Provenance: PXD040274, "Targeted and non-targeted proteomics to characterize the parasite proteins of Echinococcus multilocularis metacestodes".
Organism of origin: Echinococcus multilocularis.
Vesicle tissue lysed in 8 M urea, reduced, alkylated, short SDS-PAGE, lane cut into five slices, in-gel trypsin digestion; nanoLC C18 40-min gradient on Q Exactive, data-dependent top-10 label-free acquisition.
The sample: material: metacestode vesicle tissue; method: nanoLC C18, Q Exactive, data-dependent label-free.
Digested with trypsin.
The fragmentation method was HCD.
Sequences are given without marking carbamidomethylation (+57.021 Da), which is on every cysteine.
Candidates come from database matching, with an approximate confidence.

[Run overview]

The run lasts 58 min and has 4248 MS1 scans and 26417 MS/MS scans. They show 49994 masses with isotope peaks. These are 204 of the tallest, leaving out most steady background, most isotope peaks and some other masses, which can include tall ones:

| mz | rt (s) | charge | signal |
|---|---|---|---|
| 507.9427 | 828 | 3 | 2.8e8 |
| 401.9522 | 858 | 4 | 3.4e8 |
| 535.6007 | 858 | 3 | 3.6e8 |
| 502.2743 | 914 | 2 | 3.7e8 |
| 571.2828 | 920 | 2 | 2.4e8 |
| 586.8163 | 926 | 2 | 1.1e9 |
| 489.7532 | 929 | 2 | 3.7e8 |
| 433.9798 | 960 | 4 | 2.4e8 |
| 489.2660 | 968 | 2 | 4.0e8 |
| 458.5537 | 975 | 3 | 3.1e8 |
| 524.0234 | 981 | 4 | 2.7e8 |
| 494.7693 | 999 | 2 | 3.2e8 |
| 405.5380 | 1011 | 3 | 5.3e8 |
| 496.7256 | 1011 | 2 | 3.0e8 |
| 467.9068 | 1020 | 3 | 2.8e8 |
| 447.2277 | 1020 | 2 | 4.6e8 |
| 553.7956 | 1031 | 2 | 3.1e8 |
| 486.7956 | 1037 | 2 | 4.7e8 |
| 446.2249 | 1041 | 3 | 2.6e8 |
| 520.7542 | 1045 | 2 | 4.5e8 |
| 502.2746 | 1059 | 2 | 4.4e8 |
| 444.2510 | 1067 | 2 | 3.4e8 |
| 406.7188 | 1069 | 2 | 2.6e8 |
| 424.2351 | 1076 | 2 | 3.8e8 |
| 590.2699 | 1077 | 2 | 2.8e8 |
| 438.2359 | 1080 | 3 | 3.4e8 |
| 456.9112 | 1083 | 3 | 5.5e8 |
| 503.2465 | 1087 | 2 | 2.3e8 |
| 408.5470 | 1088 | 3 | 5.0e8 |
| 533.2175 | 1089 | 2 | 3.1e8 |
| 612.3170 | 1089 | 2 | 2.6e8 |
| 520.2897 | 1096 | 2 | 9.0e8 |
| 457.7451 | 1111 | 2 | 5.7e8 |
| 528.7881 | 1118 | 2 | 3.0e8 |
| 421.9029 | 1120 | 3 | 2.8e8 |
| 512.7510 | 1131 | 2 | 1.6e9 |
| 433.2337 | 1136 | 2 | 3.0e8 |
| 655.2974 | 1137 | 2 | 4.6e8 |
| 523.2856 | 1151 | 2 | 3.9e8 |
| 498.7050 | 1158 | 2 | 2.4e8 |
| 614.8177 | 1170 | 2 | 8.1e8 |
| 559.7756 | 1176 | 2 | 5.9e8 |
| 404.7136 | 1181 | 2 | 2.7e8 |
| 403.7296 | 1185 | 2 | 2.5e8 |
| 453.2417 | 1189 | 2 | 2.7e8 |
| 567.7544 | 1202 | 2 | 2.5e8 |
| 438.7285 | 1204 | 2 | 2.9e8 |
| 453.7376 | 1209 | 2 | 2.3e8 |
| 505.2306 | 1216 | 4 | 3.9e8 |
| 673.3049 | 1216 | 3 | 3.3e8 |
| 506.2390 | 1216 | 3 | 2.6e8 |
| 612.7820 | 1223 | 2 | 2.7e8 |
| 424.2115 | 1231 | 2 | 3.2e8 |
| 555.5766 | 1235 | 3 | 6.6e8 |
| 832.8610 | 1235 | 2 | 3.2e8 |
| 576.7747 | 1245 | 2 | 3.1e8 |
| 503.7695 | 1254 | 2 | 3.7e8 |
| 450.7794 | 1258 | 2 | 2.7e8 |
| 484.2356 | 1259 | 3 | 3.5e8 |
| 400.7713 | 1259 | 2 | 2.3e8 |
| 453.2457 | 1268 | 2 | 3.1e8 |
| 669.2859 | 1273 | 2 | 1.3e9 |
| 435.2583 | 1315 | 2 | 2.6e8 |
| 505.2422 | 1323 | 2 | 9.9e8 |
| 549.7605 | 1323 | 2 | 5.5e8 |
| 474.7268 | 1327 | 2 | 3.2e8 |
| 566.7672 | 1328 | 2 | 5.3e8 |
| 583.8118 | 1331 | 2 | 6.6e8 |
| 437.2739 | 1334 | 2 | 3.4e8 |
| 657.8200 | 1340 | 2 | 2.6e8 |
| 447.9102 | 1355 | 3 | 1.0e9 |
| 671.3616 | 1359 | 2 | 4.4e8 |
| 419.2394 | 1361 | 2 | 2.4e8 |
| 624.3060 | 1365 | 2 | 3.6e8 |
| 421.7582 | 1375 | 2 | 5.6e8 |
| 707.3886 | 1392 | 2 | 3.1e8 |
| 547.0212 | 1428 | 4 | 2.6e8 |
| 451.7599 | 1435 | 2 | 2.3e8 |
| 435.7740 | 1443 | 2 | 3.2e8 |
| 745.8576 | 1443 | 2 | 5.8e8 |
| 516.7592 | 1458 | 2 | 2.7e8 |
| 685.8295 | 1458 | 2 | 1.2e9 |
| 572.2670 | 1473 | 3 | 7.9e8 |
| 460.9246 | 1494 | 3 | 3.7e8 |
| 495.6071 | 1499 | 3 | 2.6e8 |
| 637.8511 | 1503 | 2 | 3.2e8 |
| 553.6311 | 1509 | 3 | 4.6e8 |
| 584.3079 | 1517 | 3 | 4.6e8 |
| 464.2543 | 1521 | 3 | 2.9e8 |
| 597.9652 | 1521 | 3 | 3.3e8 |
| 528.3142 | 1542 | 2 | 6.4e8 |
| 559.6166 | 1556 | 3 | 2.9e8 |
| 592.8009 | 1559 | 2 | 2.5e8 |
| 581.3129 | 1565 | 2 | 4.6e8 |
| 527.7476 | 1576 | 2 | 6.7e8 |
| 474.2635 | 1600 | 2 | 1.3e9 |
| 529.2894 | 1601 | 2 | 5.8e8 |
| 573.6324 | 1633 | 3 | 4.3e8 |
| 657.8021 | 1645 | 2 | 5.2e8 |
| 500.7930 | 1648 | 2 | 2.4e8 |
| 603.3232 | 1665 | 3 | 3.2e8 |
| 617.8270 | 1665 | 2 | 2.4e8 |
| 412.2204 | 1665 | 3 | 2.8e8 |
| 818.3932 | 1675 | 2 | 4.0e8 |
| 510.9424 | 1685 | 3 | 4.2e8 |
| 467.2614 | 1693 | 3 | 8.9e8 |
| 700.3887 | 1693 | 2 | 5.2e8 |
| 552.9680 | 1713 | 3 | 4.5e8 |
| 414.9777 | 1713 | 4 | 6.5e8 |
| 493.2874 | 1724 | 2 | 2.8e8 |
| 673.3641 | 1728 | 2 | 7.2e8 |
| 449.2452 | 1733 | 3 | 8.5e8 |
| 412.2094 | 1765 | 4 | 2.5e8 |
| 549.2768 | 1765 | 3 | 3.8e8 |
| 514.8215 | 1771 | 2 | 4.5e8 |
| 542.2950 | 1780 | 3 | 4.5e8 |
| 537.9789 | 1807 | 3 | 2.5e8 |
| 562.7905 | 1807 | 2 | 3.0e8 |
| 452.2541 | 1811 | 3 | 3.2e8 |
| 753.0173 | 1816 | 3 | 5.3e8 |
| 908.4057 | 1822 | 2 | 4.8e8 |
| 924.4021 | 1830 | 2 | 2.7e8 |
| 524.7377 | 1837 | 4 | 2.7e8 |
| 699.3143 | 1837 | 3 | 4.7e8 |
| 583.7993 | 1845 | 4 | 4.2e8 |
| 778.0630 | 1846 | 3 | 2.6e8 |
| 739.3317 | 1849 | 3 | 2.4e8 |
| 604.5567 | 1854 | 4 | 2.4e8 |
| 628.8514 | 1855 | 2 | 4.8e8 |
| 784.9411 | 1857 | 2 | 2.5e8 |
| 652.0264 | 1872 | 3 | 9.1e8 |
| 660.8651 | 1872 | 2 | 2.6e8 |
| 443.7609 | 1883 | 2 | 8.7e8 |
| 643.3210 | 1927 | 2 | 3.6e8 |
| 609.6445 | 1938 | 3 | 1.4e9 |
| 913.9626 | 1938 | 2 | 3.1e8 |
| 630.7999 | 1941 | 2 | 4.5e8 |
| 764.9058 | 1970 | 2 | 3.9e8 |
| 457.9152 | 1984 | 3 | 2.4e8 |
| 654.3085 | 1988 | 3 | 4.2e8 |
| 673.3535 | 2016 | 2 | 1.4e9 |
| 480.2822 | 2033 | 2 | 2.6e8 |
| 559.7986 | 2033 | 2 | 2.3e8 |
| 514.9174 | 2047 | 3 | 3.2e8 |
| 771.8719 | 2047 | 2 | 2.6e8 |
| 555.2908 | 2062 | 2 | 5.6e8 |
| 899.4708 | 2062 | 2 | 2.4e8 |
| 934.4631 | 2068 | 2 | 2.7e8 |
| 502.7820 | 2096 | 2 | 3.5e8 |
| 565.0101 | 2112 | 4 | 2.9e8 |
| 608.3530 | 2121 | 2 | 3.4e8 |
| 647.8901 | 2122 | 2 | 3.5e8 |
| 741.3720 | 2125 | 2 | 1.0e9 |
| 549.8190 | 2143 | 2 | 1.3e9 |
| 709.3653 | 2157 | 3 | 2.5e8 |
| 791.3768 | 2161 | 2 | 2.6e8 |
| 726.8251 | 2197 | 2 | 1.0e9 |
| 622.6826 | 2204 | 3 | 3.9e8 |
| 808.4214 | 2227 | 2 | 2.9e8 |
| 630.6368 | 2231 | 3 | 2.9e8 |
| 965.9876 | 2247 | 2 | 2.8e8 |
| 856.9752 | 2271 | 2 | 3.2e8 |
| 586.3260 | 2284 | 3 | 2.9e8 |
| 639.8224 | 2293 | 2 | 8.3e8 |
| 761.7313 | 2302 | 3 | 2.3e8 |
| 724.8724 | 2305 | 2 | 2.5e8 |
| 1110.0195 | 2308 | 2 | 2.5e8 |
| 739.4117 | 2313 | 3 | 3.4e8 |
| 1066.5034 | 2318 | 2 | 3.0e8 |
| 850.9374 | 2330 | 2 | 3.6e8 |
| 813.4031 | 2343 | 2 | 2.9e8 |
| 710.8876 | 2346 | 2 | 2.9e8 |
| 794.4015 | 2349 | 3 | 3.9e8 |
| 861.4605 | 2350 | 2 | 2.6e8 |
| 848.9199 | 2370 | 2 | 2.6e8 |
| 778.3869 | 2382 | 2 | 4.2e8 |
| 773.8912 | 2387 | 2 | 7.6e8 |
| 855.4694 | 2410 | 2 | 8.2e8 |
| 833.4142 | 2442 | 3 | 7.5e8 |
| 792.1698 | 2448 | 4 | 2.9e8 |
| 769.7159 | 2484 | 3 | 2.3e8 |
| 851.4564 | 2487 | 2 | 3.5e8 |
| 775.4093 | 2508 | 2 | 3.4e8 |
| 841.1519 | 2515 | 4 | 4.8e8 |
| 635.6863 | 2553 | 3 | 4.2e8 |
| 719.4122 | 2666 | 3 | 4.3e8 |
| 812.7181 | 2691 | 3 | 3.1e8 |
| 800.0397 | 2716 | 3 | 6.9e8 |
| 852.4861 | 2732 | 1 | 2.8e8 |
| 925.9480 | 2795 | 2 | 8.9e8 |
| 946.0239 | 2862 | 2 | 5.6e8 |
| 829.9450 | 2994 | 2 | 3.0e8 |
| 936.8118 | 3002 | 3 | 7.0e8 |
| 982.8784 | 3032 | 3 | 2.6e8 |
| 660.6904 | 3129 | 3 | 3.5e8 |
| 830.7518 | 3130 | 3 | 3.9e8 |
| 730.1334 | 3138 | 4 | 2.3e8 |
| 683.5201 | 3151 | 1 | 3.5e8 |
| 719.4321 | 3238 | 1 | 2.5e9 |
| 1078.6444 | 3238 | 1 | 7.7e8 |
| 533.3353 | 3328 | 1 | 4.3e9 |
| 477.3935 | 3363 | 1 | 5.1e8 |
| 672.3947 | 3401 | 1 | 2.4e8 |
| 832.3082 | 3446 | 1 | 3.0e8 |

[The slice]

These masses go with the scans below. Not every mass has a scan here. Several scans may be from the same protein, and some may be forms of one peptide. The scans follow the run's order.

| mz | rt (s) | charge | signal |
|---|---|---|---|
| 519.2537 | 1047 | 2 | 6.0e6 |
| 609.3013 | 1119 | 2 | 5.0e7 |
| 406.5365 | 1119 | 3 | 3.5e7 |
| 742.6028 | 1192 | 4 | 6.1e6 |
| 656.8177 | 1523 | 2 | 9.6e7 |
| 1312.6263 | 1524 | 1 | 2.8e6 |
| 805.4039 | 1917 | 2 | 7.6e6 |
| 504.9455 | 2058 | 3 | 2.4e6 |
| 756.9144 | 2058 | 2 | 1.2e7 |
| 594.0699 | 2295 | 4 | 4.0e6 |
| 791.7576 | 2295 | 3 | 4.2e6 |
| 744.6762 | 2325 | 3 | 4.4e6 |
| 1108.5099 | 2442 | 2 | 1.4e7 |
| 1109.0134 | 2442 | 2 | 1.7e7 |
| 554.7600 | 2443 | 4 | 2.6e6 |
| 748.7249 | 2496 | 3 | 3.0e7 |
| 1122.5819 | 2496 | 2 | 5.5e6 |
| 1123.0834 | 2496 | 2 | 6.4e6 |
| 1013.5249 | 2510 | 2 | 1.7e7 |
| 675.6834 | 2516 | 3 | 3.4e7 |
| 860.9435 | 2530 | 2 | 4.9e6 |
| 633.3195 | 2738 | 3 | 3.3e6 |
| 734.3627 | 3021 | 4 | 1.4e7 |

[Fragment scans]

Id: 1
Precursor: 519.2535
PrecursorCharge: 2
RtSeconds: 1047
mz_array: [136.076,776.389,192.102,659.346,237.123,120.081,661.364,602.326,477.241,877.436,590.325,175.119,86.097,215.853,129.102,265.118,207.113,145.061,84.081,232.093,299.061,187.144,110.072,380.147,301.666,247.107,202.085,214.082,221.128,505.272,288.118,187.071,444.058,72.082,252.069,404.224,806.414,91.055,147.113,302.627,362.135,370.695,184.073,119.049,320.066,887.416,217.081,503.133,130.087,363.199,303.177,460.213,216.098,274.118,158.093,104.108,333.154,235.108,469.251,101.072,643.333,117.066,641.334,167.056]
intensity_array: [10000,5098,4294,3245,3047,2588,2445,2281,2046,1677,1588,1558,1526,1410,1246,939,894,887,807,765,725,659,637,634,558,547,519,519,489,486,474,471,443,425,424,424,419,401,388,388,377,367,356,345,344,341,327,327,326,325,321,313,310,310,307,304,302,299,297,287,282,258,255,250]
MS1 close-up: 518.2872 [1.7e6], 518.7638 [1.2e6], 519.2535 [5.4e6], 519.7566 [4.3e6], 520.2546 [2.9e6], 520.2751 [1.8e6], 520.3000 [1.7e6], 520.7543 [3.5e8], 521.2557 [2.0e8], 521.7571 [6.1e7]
Potential peptides:
  SGSFGPTTAGR: very strong, 99%
Assigned peaks: a2 at 117.066, imm. F at 120.081, b2 at 145.061, y1-NH3 at 158.093, y1 at 175.119, b3-H2O at 214.082, b3 at 232.093, y6^2+ at 301.666, y3 at 303.177, y4 at 404.224, y5 at 505.272, y6 at 602.326, y7-H2O at 641.334, y7 at 659.346, y8 at 806.414

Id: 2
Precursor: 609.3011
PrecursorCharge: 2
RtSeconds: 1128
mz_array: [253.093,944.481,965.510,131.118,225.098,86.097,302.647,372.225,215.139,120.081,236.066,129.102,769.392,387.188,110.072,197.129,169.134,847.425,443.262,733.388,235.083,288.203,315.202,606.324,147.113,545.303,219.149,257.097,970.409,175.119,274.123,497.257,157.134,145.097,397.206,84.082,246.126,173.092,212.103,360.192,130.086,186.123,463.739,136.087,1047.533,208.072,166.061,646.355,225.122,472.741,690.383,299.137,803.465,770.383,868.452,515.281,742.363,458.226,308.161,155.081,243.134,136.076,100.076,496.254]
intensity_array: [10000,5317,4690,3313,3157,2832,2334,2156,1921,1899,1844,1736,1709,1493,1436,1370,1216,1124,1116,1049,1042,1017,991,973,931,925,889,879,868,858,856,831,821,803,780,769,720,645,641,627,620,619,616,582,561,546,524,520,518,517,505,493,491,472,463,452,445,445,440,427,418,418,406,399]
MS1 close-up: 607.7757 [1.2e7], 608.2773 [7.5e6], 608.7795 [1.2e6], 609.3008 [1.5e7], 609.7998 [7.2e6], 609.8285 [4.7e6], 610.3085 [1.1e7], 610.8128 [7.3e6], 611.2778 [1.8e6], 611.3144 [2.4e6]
Potential peptides:
  DHPVYYAGPAK: very strong, 99%
Assigned peaks: imm. K-NH3 at 84.082, imm. H at 110.072, y1-H2O at 129.102, y1-NH3 at 130.086, imm. Y at 136.076, y1 at 147.113, a2 at 225.098, b2-H2O at 235.083, b2 at 253.093, y3 at 315.202, PVY internal at 360.192, y4 at 372.225, y5 at 443.262, y6 at 606.324, y7 at 769.392, y8 at 868.452, y9 at 965.510

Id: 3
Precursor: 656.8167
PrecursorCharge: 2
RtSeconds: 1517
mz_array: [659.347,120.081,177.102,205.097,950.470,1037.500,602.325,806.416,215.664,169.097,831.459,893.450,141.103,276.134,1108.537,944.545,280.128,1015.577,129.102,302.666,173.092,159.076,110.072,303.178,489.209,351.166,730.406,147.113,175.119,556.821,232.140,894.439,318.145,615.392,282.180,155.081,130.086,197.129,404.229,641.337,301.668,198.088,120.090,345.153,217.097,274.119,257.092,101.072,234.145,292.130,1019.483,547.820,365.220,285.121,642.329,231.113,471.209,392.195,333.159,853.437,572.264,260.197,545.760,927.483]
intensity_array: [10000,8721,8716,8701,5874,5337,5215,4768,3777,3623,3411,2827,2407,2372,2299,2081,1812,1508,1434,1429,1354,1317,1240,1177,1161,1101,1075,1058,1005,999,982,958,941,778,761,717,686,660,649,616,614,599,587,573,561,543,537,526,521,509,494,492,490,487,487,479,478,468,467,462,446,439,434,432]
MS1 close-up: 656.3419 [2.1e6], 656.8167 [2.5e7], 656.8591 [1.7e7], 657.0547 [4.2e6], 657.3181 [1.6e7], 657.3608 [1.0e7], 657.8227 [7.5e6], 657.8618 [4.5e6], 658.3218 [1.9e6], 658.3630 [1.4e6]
Compared with scan 1, this peptide measures about 275.13 Da heavier. Shared peaks include that scan's y1, y3, y4, y6, y7 and y8.
Potential peptides:
  GFASGSFGPTTAGR: very strong, 99%
Assigned peaks: imm. F at 120.081, GP internal at 155.081, AS internal at 159.076, TA internal at 173.092, y1 at 175.119, a2 at 177.102, b2 at 205.097, y2 at 232.140, GSF-H2O internal at 274.119, b3 at 276.134, GSF internal at 292.130, y3 at 303.178, b4-H2O at 345.153, y4 at 404.229, b6-H2O at 489.209, y6 at 602.325, y7-H2O at 641.337, y7 at 659.347, y8 at 806.416, y9 at 893.450, y10 at 950.470, y11-H2O at 1019.483, y11 at 1037.500, y12 at 1108.537
Likely interfering peptide: EAPALTDQQVIK/2 at m/z 656.85, with y1 at 147.113, y2 at 260.197, y6 at 730.406, y7 at 831.459, y8 at 944.545, y9 at 1015.577

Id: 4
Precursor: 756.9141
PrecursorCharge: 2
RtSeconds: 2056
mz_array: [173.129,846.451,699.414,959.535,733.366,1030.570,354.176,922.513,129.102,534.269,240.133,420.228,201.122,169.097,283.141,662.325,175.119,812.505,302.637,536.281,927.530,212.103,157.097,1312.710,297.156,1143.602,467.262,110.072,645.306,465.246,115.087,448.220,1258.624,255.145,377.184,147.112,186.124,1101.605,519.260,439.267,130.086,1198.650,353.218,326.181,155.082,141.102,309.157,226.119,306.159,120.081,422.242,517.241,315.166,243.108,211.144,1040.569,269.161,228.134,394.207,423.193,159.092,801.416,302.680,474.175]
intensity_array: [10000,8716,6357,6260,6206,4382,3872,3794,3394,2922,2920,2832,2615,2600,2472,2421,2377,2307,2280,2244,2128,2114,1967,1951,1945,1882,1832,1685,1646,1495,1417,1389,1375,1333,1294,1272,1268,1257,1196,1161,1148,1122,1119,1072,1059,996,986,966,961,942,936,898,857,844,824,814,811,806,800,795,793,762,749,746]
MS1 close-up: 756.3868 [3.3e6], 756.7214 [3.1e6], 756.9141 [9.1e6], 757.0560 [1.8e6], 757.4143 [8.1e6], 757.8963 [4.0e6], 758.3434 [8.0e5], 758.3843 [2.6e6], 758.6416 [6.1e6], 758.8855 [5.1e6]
Potential peptides:
  SIGGPAAILAQNCIK: very strong, 99%
Assigned peaks: y1-H2O at 129.102, y1-NH3 at 130.086, PA-CO internal at 141.102, y1 at 147.112, GP internal at 155.082, PA internal at 169.097, a2 at 173.129, b2 at 201.122, GGP internal at 212.103, GPA internal at 226.119, IGG internal at 228.134, b3-H2O at 240.133, QN internal at 243.108, GGPA internal at 283.141, b4-H2O at 297.156, b4 at 315.166, PAAI internal at 353.218, b5-H2O at 394.207, y3 at 420.228, b6-H2O at 465.246, AQNC internal at 474.175, y4-NH3 at 517.241, y4 at 534.269, b7-H2O at 536.281, y5-NH3 at 645.306, y5 at 662.325, y6 at 733.366, y7 at 846.451, y8 at 959.535, y9 at 1030.570, y10 at 1101.605, y11 at 1198.650, y13 at 1312.710

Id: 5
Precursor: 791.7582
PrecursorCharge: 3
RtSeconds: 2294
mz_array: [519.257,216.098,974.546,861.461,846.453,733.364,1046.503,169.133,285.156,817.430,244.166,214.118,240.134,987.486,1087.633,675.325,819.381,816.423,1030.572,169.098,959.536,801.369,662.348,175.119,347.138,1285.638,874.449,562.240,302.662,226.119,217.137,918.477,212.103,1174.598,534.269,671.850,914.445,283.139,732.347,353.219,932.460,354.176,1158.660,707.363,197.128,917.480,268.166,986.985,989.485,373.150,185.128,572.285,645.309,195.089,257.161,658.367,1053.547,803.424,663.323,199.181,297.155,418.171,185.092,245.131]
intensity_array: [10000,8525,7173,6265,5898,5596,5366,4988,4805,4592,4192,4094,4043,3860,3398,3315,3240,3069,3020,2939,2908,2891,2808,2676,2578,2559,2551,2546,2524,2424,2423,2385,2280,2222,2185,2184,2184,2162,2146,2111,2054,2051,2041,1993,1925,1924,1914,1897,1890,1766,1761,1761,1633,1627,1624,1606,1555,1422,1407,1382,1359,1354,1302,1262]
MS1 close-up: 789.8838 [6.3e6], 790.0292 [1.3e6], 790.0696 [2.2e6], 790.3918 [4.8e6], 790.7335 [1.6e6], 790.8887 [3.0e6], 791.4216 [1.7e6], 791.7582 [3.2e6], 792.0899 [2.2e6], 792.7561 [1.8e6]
Potential peptides:
  HGGFYLGSIGGPAAILAQNCIKK selected as M+1: very strong, 99%
Assigned peaks: b2 at 195.089, GGP internal at 212.103, GPA internal at 226.119, PAA internal at 240.134, GGPA internal at 283.139, GPAA internal at 297.155, PAAI internal at 353.219, b5 at 562.240, b12^2+ at 572.285, b6 at 675.325, b7 at 732.347, b8-H2O at 801.369, b8 at 819.381, y7 at 861.461, b9-H2O at 914.445, b9 at 932.460, y8 at 974.546, b10 at 989.485, b11 at 1046.503, y9 at 1087.633, y10 at 1158.660, b14 at 1285.638

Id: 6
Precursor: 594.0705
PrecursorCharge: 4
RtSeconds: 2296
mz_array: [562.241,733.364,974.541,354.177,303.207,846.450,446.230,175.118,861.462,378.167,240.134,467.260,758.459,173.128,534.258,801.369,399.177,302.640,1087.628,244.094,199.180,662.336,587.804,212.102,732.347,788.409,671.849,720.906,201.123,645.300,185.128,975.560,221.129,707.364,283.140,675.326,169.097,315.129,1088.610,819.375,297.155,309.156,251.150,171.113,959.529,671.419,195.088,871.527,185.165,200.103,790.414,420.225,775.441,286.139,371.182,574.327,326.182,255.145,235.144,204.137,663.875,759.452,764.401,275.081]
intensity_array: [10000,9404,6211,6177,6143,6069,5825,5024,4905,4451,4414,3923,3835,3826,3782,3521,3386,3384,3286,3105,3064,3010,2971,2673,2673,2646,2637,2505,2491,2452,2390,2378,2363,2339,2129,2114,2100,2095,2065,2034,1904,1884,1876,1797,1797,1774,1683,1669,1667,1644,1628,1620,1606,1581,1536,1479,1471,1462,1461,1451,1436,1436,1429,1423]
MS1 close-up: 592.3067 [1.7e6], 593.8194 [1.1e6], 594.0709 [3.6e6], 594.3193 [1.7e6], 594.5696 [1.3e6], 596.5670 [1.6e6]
Potential peptides:
  HGGFYLGSIGGPAAILAQNCIKK selected as M+1: very strong, 99%
Assigned peaks: b2 at 195.088, GGP internal at 212.102, PAA internal at 240.134, GGPA internal at 283.140, GPAA internal at 297.155, a4 at 371.182, b4 at 399.177, b5 at 562.241, y12^2+ at 663.875, b6 at 675.326, y14^2+ at 720.906, b7 at 732.347, b8-H2O at 801.369, b8 at 819.375, y7 at 861.462, y8 at 974.541, y9 at 1087.628

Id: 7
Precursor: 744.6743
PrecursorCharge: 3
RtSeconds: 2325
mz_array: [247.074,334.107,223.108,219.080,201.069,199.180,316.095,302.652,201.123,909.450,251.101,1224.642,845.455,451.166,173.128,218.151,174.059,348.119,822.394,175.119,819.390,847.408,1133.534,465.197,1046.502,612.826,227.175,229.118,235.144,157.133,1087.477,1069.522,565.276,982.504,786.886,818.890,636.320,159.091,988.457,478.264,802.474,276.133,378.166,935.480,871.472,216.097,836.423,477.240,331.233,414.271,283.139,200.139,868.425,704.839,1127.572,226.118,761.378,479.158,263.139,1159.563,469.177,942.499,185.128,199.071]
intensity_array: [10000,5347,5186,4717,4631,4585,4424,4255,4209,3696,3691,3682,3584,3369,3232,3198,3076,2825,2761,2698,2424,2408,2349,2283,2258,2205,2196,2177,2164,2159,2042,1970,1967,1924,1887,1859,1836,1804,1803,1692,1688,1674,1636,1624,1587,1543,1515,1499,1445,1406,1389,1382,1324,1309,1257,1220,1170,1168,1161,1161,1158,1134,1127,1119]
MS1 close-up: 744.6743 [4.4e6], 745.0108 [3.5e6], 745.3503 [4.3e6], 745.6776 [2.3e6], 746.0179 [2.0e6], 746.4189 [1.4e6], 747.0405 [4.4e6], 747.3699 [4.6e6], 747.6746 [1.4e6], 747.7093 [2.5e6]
Potential peptides:
  MDSYVDLFQSHGGSMVM[Oxidation]LAK: strong, 85%
  MDSYVDLFQSHGGSM[Oxidation]VMLAK: very weak, 15%
Assigned peaks, taking the likeliest candidate: y2-H2O at 200.139, y2-NH3 at 201.123, y2 at 218.151, a2 at 219.080, b2 at 247.074, b3-H2O at 316.095, y3 at 331.233, b3 at 334.107, YVD internal at 378.166, y4-CH4SO at 414.271, DSYV internal at 465.197, y4 at 478.264, b4-H2O at 479.158, y13^2+ at 704.839, y14^2+ at 761.378, y15^2+ at 818.890, y15^2+ iso1 at 819.390, y16-CH4SO^2+ at 836.423, y9-CH4SO at 845.455, y16^2+ at 868.425, y9 at 909.450, y10-CH4SO at 982.504, y10 at 1046.502, y11 at 1133.534

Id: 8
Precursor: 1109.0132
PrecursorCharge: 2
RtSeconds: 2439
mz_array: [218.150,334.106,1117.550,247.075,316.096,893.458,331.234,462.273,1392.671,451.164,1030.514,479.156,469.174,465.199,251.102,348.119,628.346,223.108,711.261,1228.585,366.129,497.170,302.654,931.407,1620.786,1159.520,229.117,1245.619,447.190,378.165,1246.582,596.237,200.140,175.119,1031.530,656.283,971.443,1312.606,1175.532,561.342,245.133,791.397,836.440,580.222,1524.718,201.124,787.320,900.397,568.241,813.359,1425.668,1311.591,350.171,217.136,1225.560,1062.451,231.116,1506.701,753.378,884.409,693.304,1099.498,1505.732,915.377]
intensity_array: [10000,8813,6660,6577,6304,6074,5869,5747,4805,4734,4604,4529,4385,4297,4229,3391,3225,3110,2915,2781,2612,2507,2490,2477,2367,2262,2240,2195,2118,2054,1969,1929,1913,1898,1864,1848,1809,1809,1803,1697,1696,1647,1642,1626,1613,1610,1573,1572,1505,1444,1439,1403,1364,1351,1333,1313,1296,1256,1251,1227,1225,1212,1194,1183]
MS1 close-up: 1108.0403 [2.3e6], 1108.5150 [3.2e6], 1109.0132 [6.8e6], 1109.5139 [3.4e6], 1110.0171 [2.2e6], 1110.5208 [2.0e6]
Potential peptides:
  MDSYVDLFQSHGGSMVMLAK selected as M+1: very strong, 99%
Assigned peaks: y2-H2O at 200.140, y2-NH3 at 201.124, ML-CO internal at 217.136, y2 at 218.150, SY-CO internal at 223.108, DL internal at 229.117, MV internal at 231.116, ML internal at 245.133, b2 at 247.075, SY internal at 251.102, b3-H2O at 316.096, y3 at 331.234, b3 at 334.106, DSY-H2O internal at 348.119, SYV internal at 350.171, DSY internal at 366.129, YVD internal at 378.165, y4 at 462.273, DSYV internal at 465.199, a4 at 469.174, b4-H2O at 479.156, b4 at 497.170, y5 at 561.342, a5 at 568.241, b5 at 596.237, b6 at 711.261, y14^2+ at 753.378, y8 at 836.440, y9 at 893.458, y10 at 1030.514, y11 at 1117.550, y12-NH3 at 1228.585, y12 at 1245.619, y13 at 1392.671, y15 at 1620.786

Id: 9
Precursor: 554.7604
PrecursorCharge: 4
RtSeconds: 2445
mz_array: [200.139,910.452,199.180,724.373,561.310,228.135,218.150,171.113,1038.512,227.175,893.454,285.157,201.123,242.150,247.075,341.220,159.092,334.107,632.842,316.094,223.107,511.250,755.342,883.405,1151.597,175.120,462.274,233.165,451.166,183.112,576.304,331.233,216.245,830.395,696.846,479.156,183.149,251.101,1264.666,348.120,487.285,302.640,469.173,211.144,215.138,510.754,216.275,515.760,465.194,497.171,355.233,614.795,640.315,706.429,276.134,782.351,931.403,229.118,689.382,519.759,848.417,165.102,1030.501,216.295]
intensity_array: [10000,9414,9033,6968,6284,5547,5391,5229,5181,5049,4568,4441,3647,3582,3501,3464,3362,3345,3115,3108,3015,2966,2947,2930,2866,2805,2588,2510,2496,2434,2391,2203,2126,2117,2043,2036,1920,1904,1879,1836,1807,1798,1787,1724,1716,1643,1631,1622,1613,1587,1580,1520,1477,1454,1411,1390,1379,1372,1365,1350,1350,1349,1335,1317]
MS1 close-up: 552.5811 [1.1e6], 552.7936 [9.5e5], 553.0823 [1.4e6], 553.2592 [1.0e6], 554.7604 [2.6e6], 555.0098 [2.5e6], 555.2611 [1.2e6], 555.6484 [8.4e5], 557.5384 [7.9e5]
Relative to scan 7, the neutral mass is about 15.99 Da lighter. Recurring here: scan 7's b2, b3, y2 and y3. Shifted by that mass, divided by the ion's charge: scan 7's y4 to 462.274, y9 to 893.454, y10 to 1030.501, y13^2+ to 696.846.
Potential peptides:
  MDSYVDLFQSHGGSMVMLAK: strong, 90%
Assigned peaks: y2-H2O at 200.139, y2-NH3 at 201.123, y2 at 218.150, b2 at 247.075, b3-H2O at 316.094, y3 at 331.233, b3 at 334.107, y4 at 462.274, DSYV internal at 465.194, a4 at 469.173, b4-H2O at 479.156, b4 at 497.171, y10^2+ at 515.760, y12-NH3^2+ at 614.795, y13^2+ at 696.846, y9 at 893.454, y10 at 1030.501

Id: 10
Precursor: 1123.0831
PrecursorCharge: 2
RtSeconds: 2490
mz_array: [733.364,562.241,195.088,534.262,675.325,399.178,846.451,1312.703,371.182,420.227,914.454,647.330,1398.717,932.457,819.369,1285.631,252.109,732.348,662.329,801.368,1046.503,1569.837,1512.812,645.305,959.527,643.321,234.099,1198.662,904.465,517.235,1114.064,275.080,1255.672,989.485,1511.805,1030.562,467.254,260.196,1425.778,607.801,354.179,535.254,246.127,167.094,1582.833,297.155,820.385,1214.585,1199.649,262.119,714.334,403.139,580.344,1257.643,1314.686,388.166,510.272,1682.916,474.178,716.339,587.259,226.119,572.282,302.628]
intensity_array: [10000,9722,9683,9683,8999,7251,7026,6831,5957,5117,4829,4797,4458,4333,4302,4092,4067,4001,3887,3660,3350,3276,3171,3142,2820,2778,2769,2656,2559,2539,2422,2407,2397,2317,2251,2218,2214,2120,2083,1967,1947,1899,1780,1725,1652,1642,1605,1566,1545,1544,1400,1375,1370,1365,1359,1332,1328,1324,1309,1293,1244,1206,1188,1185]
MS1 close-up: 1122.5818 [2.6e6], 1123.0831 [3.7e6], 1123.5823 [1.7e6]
Potential peptides:
  HGGFYLGSIGGPAAILAQNCIK selected as M+1: very strong, 99%
Assigned peaks: a2 at 167.094, b2 at 195.088, GPA internal at 226.119, b3-H2O at 234.099, b3 at 252.109, y2 at 260.196, GGF internal at 262.119, NC internal at 275.080, GPAA internal at 297.155, a4 at 371.182, NCI internal at 388.166, b4 at 399.178, QNC internal at 403.139, y3 at 420.227, AQNC internal at 474.178, b5 at 562.241, b12^2+ at 572.282, b13^2+ at 607.801, b14^2+ at 643.321, y5-NH3 at 645.305, a6 at 647.330, y5 at 662.329, b6 at 675.325, b7-H2O at 714.334, y6-NH3 at 716.339, b7 at 732.348, y6 at 733.364, b8-H2O at 801.368, b8 at 819.369, y7 at 846.451, b19-NH3^2+ at 904.465, b9-H2O at 914.454, b9 at 932.457, y8 at 959.527, b10 at 989.485, y9 at 1030.562, b11 at 1046.503, precursor-NH3^2+ at 1114.064, y11 at 1198.662, b13 at 1214.585, y12 at 1255.672, a14 at 1257.643, b14 at 1285.631, y13 at 1312.703, b15 at 1398.717, y14 at 1425.778, b16 at 1511.805, y15 at 1512.812, y16 at 1569.837, b17 at 1582.833, y17 at 1682.916

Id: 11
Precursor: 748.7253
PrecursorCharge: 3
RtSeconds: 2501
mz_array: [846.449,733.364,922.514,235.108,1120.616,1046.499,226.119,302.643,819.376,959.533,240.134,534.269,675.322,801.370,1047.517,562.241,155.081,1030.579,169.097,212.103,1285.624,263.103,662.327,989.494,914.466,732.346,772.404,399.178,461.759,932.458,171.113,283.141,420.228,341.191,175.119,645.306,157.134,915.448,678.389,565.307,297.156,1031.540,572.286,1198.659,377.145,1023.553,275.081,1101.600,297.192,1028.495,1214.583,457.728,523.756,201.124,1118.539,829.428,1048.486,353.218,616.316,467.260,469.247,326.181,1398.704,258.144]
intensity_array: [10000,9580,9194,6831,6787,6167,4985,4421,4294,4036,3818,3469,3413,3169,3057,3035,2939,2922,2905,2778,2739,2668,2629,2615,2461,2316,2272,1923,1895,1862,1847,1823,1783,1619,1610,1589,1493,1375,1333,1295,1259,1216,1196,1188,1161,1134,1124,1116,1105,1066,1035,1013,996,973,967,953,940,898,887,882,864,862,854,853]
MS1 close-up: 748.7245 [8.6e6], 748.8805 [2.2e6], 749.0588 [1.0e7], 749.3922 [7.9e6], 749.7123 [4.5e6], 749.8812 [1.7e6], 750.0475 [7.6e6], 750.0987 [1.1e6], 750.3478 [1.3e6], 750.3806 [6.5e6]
Compared with scan 4, this peptide measures about 731.34 Da heavier. Recurring here: that scan's y4, y5, y6, y7, y8, y9, y10 and y11. Moved by the same mass: that scan's b2 to 932.458 (b9 here), b4 to 1046.499 (b11 here).
Potential peptides:
  HGGFYLGSIGGPAAILAQNCIK: very strong, 99%
Assigned peaks: GP internal at 155.081, PA internal at 169.097, LG internal at 171.113, SI internal at 201.124, GGP internal at 212.103, GPA internal at 226.119, PAA internal at 240.134, LGS internal at 258.144, NC internal at 275.081, GGPA internal at 283.141, GPAA internal at 297.156, PAAI internal at 353.218, b4 at 399.178, y3 at 420.228, b9-H2O^2+ at 457.728, b11^2+ at 523.756, y4 at 534.269, b5 at 562.241, b12^2+ at 572.286, y5-NH3 at 645.306, y5 at 662.327, b6 at 675.322, b7 at 732.346, y6 at 733.364, b8-H2O at 801.370, b8 at 819.376, y7-NH3 at 829.428, y7 at 846.449, b9-H2O at 914.466, b9 at 932.458, y8 at 959.533, b10 at 989.494, b11-H2O at 1028.495, y9 at 1030.579, b11 at 1046.499, y10 at 1101.600, y11 at 1198.659, b13 at 1214.583, b14 at 1285.624, b15 at 1398.704

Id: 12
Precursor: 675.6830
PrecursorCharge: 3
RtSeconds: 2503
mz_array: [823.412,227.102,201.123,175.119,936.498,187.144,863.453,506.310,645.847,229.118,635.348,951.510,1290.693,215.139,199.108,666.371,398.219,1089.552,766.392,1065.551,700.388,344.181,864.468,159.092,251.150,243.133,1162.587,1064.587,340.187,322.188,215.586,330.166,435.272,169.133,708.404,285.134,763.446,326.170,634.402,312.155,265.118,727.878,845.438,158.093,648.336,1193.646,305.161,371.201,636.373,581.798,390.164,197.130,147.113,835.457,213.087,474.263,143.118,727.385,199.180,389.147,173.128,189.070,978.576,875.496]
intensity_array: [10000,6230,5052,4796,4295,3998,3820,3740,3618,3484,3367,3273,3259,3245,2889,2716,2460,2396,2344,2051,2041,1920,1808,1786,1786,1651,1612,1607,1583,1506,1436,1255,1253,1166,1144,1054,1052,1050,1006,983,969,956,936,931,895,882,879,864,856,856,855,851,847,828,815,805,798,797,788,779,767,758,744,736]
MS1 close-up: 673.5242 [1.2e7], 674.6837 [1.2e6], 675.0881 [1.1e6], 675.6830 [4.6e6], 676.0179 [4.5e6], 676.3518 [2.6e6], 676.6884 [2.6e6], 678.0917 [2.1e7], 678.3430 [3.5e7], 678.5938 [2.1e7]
Potential peptides:
  KVETLEYPELGMEAIFR: very strong, 99%
Assigned peaks: y1-NH3 at 158.093, y1 at 175.119, y2-NH3 at 305.161, VET-H2O internal at 312.155, y2 at 322.188, ETL-H2O internal at 326.170, VET internal at 330.166, b3-NH3 at 340.187, ETL internal at 344.181, GMEA internal at 389.147, EYP internal at 390.164, y3 at 435.272, y4 at 506.310, y10^2+ at 581.798, y5 at 635.348, b6 at 700.388, y6 at 766.392, y7 at 823.412, a7 at 835.457, b7-H2O at 845.438, b7 at 863.453, y8 at 936.498, b9 at 1089.552, y10 at 1162.587

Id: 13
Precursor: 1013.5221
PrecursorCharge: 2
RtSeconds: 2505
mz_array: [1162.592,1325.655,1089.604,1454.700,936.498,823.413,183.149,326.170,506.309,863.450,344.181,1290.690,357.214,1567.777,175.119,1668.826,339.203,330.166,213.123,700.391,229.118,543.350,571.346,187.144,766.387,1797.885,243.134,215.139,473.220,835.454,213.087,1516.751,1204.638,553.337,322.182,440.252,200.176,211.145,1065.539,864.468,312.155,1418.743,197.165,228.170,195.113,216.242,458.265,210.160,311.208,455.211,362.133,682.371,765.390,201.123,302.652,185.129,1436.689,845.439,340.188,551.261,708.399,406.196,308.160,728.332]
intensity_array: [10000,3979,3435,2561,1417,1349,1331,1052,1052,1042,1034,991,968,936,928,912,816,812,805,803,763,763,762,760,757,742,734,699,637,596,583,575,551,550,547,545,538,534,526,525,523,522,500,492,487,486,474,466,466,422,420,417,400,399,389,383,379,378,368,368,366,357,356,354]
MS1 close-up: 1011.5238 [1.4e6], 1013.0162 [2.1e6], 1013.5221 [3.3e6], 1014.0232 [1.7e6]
Potential peptides:
  KVETLEYPELGMEAIFR selected as M+1: very strong, 99%
Assigned peaks: y1 at 175.119, AI internal at 185.129, TL-CO internal at 187.144, a2 at 200.176, VE-CO internal at 201.123, b2-H2O at 210.160, b2-NH3 at 211.145, TL internal at 215.139, b2 at 228.170, VE internal at 229.118, LE internal at 243.134, VET-H2O internal at 312.155, ETL-H2O internal at 326.170, VET internal at 330.166, b3-H2O at 339.203, b3-NH3 at 340.188, ETL internal at 344.181, b3 at 357.214, LEY internal at 406.196, b4-H2O at 440.252, b4 at 458.265, y4 at 506.309, a5 at 543.350, b5-H2O at 553.337, b5 at 571.346, b6-H2O at 682.371, b6 at 700.391, y6 at 766.387, y7 at 823.413, a7 at 835.454, b7-H2O at 845.439, b7 at 863.450, y8 at 936.498, y9 at 1065.539, y10 at 1162.592, y11 at 1325.655, y12-H2O at 1436.689, y12 at 1454.700, y13 at 1567.777, y14 at 1668.826, y15 at 1797.885

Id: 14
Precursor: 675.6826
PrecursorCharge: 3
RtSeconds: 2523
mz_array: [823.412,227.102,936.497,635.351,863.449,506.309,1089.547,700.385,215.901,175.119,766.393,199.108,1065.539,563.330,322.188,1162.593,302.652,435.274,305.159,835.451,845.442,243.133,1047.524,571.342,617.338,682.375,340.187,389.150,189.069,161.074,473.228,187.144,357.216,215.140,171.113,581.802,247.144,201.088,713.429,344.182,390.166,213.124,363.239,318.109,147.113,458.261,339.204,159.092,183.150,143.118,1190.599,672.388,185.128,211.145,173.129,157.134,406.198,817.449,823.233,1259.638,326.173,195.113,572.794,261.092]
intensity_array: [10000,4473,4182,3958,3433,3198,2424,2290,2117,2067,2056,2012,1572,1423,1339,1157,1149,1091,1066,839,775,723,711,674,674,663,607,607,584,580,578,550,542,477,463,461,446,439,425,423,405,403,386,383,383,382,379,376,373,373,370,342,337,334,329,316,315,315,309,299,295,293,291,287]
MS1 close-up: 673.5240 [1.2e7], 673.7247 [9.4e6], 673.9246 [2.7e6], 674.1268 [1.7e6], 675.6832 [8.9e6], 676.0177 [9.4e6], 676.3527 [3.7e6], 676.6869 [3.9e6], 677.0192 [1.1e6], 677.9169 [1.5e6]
The same precursor as scan 12 and at about the same time. The peaks in common include that scan's y3, y4, y5, y6, y7, y8, y10 and y10^2+.
Potential peptides:
  KVETLEYPELGMEAIFR: very strong, 99%
Assigned peaks: LG-CO internal at 143.118, AI-CO internal at 157.134, GM-CO internal at 161.074, LG internal at 171.113, y1 at 175.119, AI internal at 185.128, TL-CO internal at 187.144, GM internal at 189.069, PE-CO internal at 199.108, EA internal at 201.088, b2-NH3 at 211.145, TL internal at 215.140, PE internal at 227.102, LE internal at 243.133, ME internal at 261.092, y2-NH3 at 305.159, GME internal at 318.109, y2 at 322.188, ETL-H2O internal at 326.173, b3-H2O at 339.204, b3-NH3 at 340.187, ETL internal at 344.182, b3 at 357.216, GMEA internal at 389.150, EYP internal at 390.166, LEY internal at 406.198, y3 at 435.274, b4 at 458.261, ETLE internal at 473.228, y4 at 506.309, b5 at 571.342, y10-H2O^2+ at 572.794, y10^2+ at 581.802, y5-H2O at 617.338, y5 at 635.351, a6 at 672.388, b6-H2O at 682.375, b6 at 700.385, y6 at 766.393, y7 at 823.412, a7 at 835.451, b7-H2O at 845.442, b7 at 863.449, y8 at 936.497, y9-H2O at 1047.524, y9 at 1065.539, b9 at 1089.547, y10 at 1162.593

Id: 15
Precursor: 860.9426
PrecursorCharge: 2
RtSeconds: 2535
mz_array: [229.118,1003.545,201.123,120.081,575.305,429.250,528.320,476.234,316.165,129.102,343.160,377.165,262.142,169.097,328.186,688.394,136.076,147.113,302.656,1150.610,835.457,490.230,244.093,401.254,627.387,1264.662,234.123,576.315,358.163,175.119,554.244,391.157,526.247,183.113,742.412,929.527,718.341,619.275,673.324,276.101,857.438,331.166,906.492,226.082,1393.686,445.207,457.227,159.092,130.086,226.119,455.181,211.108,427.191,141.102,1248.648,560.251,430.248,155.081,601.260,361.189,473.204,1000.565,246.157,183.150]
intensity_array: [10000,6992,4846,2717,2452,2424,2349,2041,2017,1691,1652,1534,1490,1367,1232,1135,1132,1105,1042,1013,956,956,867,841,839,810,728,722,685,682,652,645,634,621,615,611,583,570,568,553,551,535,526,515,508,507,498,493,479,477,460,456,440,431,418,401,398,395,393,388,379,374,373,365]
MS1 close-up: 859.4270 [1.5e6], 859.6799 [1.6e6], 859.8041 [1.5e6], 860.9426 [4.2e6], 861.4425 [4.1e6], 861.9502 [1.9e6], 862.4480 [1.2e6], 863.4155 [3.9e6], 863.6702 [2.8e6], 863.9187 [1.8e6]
Potential peptides:
  VEVENFPAFIVVDDK: very strong, 99%
Assigned peaks: imm. F at 120.081, y1-H2O at 129.102, y1-NH3 at 130.086, PA-CO internal at 141.102, y1 at 147.113, PA internal at 169.097, a2 at 201.123, b2-H2O at 211.108, EN-H2O internal at 226.082, b2 at 229.118, EN internal at 244.093, y2 at 262.142, FPA internal at 316.165, b3 at 328.186, VEN internal at 343.160, EVE internal at 358.163, y3 at 377.165, PAFI internal at 429.250, b4 at 457.227, y4 at 476.234, VENF internal at 490.230, PAFIV internal at 528.320, b5-NH3 at 554.244, y5 at 575.305, PAFIVV internal at 627.387, y6 at 688.394, b6 at 718.341, y7 at 835.457, y8 at 906.492, y9 at 1003.545, y10 at 1150.610, y11 at 1264.662, y12 at 1393.686

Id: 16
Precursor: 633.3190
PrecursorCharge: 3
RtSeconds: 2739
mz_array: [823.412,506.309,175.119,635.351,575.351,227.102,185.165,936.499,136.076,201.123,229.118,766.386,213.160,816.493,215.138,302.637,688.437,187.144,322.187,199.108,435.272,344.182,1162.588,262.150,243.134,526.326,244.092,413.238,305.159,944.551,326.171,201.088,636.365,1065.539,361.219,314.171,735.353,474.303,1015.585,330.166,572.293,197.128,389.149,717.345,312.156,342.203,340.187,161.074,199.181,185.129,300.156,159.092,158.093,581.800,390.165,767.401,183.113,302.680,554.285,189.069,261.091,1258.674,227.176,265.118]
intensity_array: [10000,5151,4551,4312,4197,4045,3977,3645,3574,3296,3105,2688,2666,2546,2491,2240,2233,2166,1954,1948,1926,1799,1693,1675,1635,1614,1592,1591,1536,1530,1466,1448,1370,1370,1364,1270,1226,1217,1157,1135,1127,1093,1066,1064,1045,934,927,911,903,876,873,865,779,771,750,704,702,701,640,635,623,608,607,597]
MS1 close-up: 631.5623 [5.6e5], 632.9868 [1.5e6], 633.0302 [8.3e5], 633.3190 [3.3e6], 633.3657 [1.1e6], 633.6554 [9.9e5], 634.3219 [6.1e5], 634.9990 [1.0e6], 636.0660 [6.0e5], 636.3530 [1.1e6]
Potential peptides:
  VETLEYPELGMEAIFR selected as M+1: very strong, 99%
Assigned peaks: imm. Y at 136.076, y1-NH3 at 158.093, GM-CO internal at 161.074, y1 at 175.119, AI internal at 185.129, TL-CO internal at 187.144, GM internal at 189.069, TL-H2O internal at 197.128, PE-CO internal at 199.108, EA internal at 201.088, a2 at 201.123, TL internal at 215.138, PE internal at 227.102, b2 at 229.118, LE internal at 243.134, ME internal at 261.091, ELG internal at 300.156, y2-NH3 at 305.159, b3-H2O at 312.156, EAI internal at 314.171, y2 at 322.187, ETL-H2O internal at 326.171, b3 at 330.166, PEL internal at 340.187, ETL internal at 344.182, GMEA internal at 389.149, EYP internal at 390.165, y3 at 435.272, y4 at 506.309, b5-H2O at 554.285, b5 at 572.293, y10^2+ at 581.800, y5 at 635.351, b6-H2O at 717.345, b6 at 735.353, y6 at 766.386, y7 at 823.412, y8 at 936.499, y9 at 1065.539, y10 at 1162.588

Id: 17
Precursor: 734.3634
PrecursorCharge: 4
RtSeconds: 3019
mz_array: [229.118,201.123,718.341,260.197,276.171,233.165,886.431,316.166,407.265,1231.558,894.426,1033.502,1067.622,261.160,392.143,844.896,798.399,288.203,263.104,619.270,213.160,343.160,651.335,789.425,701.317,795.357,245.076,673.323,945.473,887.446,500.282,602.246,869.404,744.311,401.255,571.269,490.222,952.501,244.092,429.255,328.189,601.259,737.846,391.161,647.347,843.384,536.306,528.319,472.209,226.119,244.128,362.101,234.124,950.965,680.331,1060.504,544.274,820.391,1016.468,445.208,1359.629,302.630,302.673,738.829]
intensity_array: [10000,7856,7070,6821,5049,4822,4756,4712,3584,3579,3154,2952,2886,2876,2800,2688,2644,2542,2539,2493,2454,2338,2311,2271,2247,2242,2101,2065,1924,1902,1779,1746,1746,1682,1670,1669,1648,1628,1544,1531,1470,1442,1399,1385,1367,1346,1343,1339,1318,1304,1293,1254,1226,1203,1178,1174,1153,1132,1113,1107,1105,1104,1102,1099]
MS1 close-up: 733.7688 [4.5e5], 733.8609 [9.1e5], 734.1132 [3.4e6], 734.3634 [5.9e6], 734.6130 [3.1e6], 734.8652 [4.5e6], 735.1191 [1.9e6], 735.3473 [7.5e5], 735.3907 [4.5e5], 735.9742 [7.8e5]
Potential peptides:
  VEVENFPAFIVVDDKGNDFFDEFKL selected as M+1: very strong, 99%
Assigned peaks: a2 at 201.123, IV internal at 213.160, b2 at 229.118, FI-CO internal at 233.165, EN internal at 244.092, DK internal at 244.128, DE internal at 245.076, y2 at 260.197, FI internal at 261.160, DF internal at 263.104, FK internal at 276.171, FPA internal at 316.166, b3 at 328.189, VEN internal at 343.160, ENF internal at 391.161, FDE internal at 392.143, y3 at 407.265, PAFIV internal at 528.319, y4 at 536.306, b5 at 571.269, y5 at 651.335, y11^2+ at 680.331, b6-NH3 at 701.317, b6 at 718.341, y12^2+ at 737.846, y13^2+ at 795.357, y6 at 798.399, y14^2+ at 844.896, b8 at 886.431, y15^2+ at 894.426, y7 at 945.473, y16^2+ at 950.965, b9-NH3 at 1016.468, b9 at 1033.502, y8 at 1060.504, y10 at 1231.558

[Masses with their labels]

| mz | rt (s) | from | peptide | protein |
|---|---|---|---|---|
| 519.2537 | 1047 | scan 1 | SGSFGPTTAGR | fumarate hydratase (A0A087W2H9) |
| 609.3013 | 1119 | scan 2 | DHPVYYAGPAK | fumarate hydratase (A0A087W2H9) |
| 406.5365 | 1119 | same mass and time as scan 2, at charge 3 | DHPVYYAGPAK | fumarate hydratase (A0A087W2H9) |
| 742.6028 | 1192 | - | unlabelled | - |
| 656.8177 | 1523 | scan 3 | GFASGSFGPTTAGR | fumarate hydratase (A0A087W2H9) |
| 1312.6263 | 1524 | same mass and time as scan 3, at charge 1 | GFASGSFGPTTAGR | fumarate hydratase (A0A087W2H9) |
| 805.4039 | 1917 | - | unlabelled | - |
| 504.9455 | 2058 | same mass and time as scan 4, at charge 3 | SIGGPAAILAQNCIK | fumarate hydratase (A0A087W2H9) |
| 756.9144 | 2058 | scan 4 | SIGGPAAILAQNCIK | fumarate hydratase (A0A087W2H9) |
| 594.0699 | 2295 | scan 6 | HGGFYLGSIGGPAAILAQNCIKK selected as M+1 | fumarate hydratase (A0A087W2H9) |
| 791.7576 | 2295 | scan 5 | HGGFYLGSIGGPAAILAQNCIKK selected as M+1 | fumarate hydratase (A0A087W2H9) |
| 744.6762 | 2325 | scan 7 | MDSYVDLFQSHGGSMVM[Oxidation]LAK (site uncertain) | fumarate hydratase (A0A087W2H9) |
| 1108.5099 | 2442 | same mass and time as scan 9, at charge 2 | MDSYVDLFQSHGGSMVMLAK | fumarate hydratase (A0A087W2H9) |
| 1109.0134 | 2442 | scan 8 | MDSYVDLFQSHGGSMVMLAK selected as M+1 | fumarate hydratase (A0A087W2H9) |
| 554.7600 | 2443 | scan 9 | MDSYVDLFQSHGGSMVMLAK | fumarate hydratase (A0A087W2H9) |
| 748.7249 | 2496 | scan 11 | HGGFYLGSIGGPAAILAQNCIK | fumarate hydratase (A0A087W2H9) |
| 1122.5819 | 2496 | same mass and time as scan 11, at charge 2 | HGGFYLGSIGGPAAILAQNCIK | fumarate hydratase (A0A087W2H9) |
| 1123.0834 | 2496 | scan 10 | HGGFYLGSIGGPAAILAQNCIK selected as M+1 | fumarate hydratase (A0A087W2H9) |
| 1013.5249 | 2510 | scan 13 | KVETLEYPELGMEAIFR selected as M+1 | fumarate hydratase (A0A087W2H9) |
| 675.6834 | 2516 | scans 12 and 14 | KVETLEYPELGMEAIFR | fumarate hydratase (A0A087W2H9) |
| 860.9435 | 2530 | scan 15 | VEVENFPAFIVVDDK | fumarate hydratase (A0A087W2H9) |
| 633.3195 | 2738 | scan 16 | VETLEYPELGMEAIFR selected as M+1 | fumarate hydratase (A0A087W2H9) |
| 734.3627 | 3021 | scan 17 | VEVENFPAFIVVDDKGNDFFDEFKL selected as M+1 | fumarate hydratase (A0A087W2H9) |

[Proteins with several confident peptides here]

- Scans 1, 2, 3, 4, 5, 6, 7, 8, 9, 10, 11, 12, 13, 14, 15, 16 and 17: 11 peptides of fumarate hydratase (EmuJ_000256500, A0A087W2H9). These scans cover residues 439-449, 453-486 and 500-563 of its 563 residues.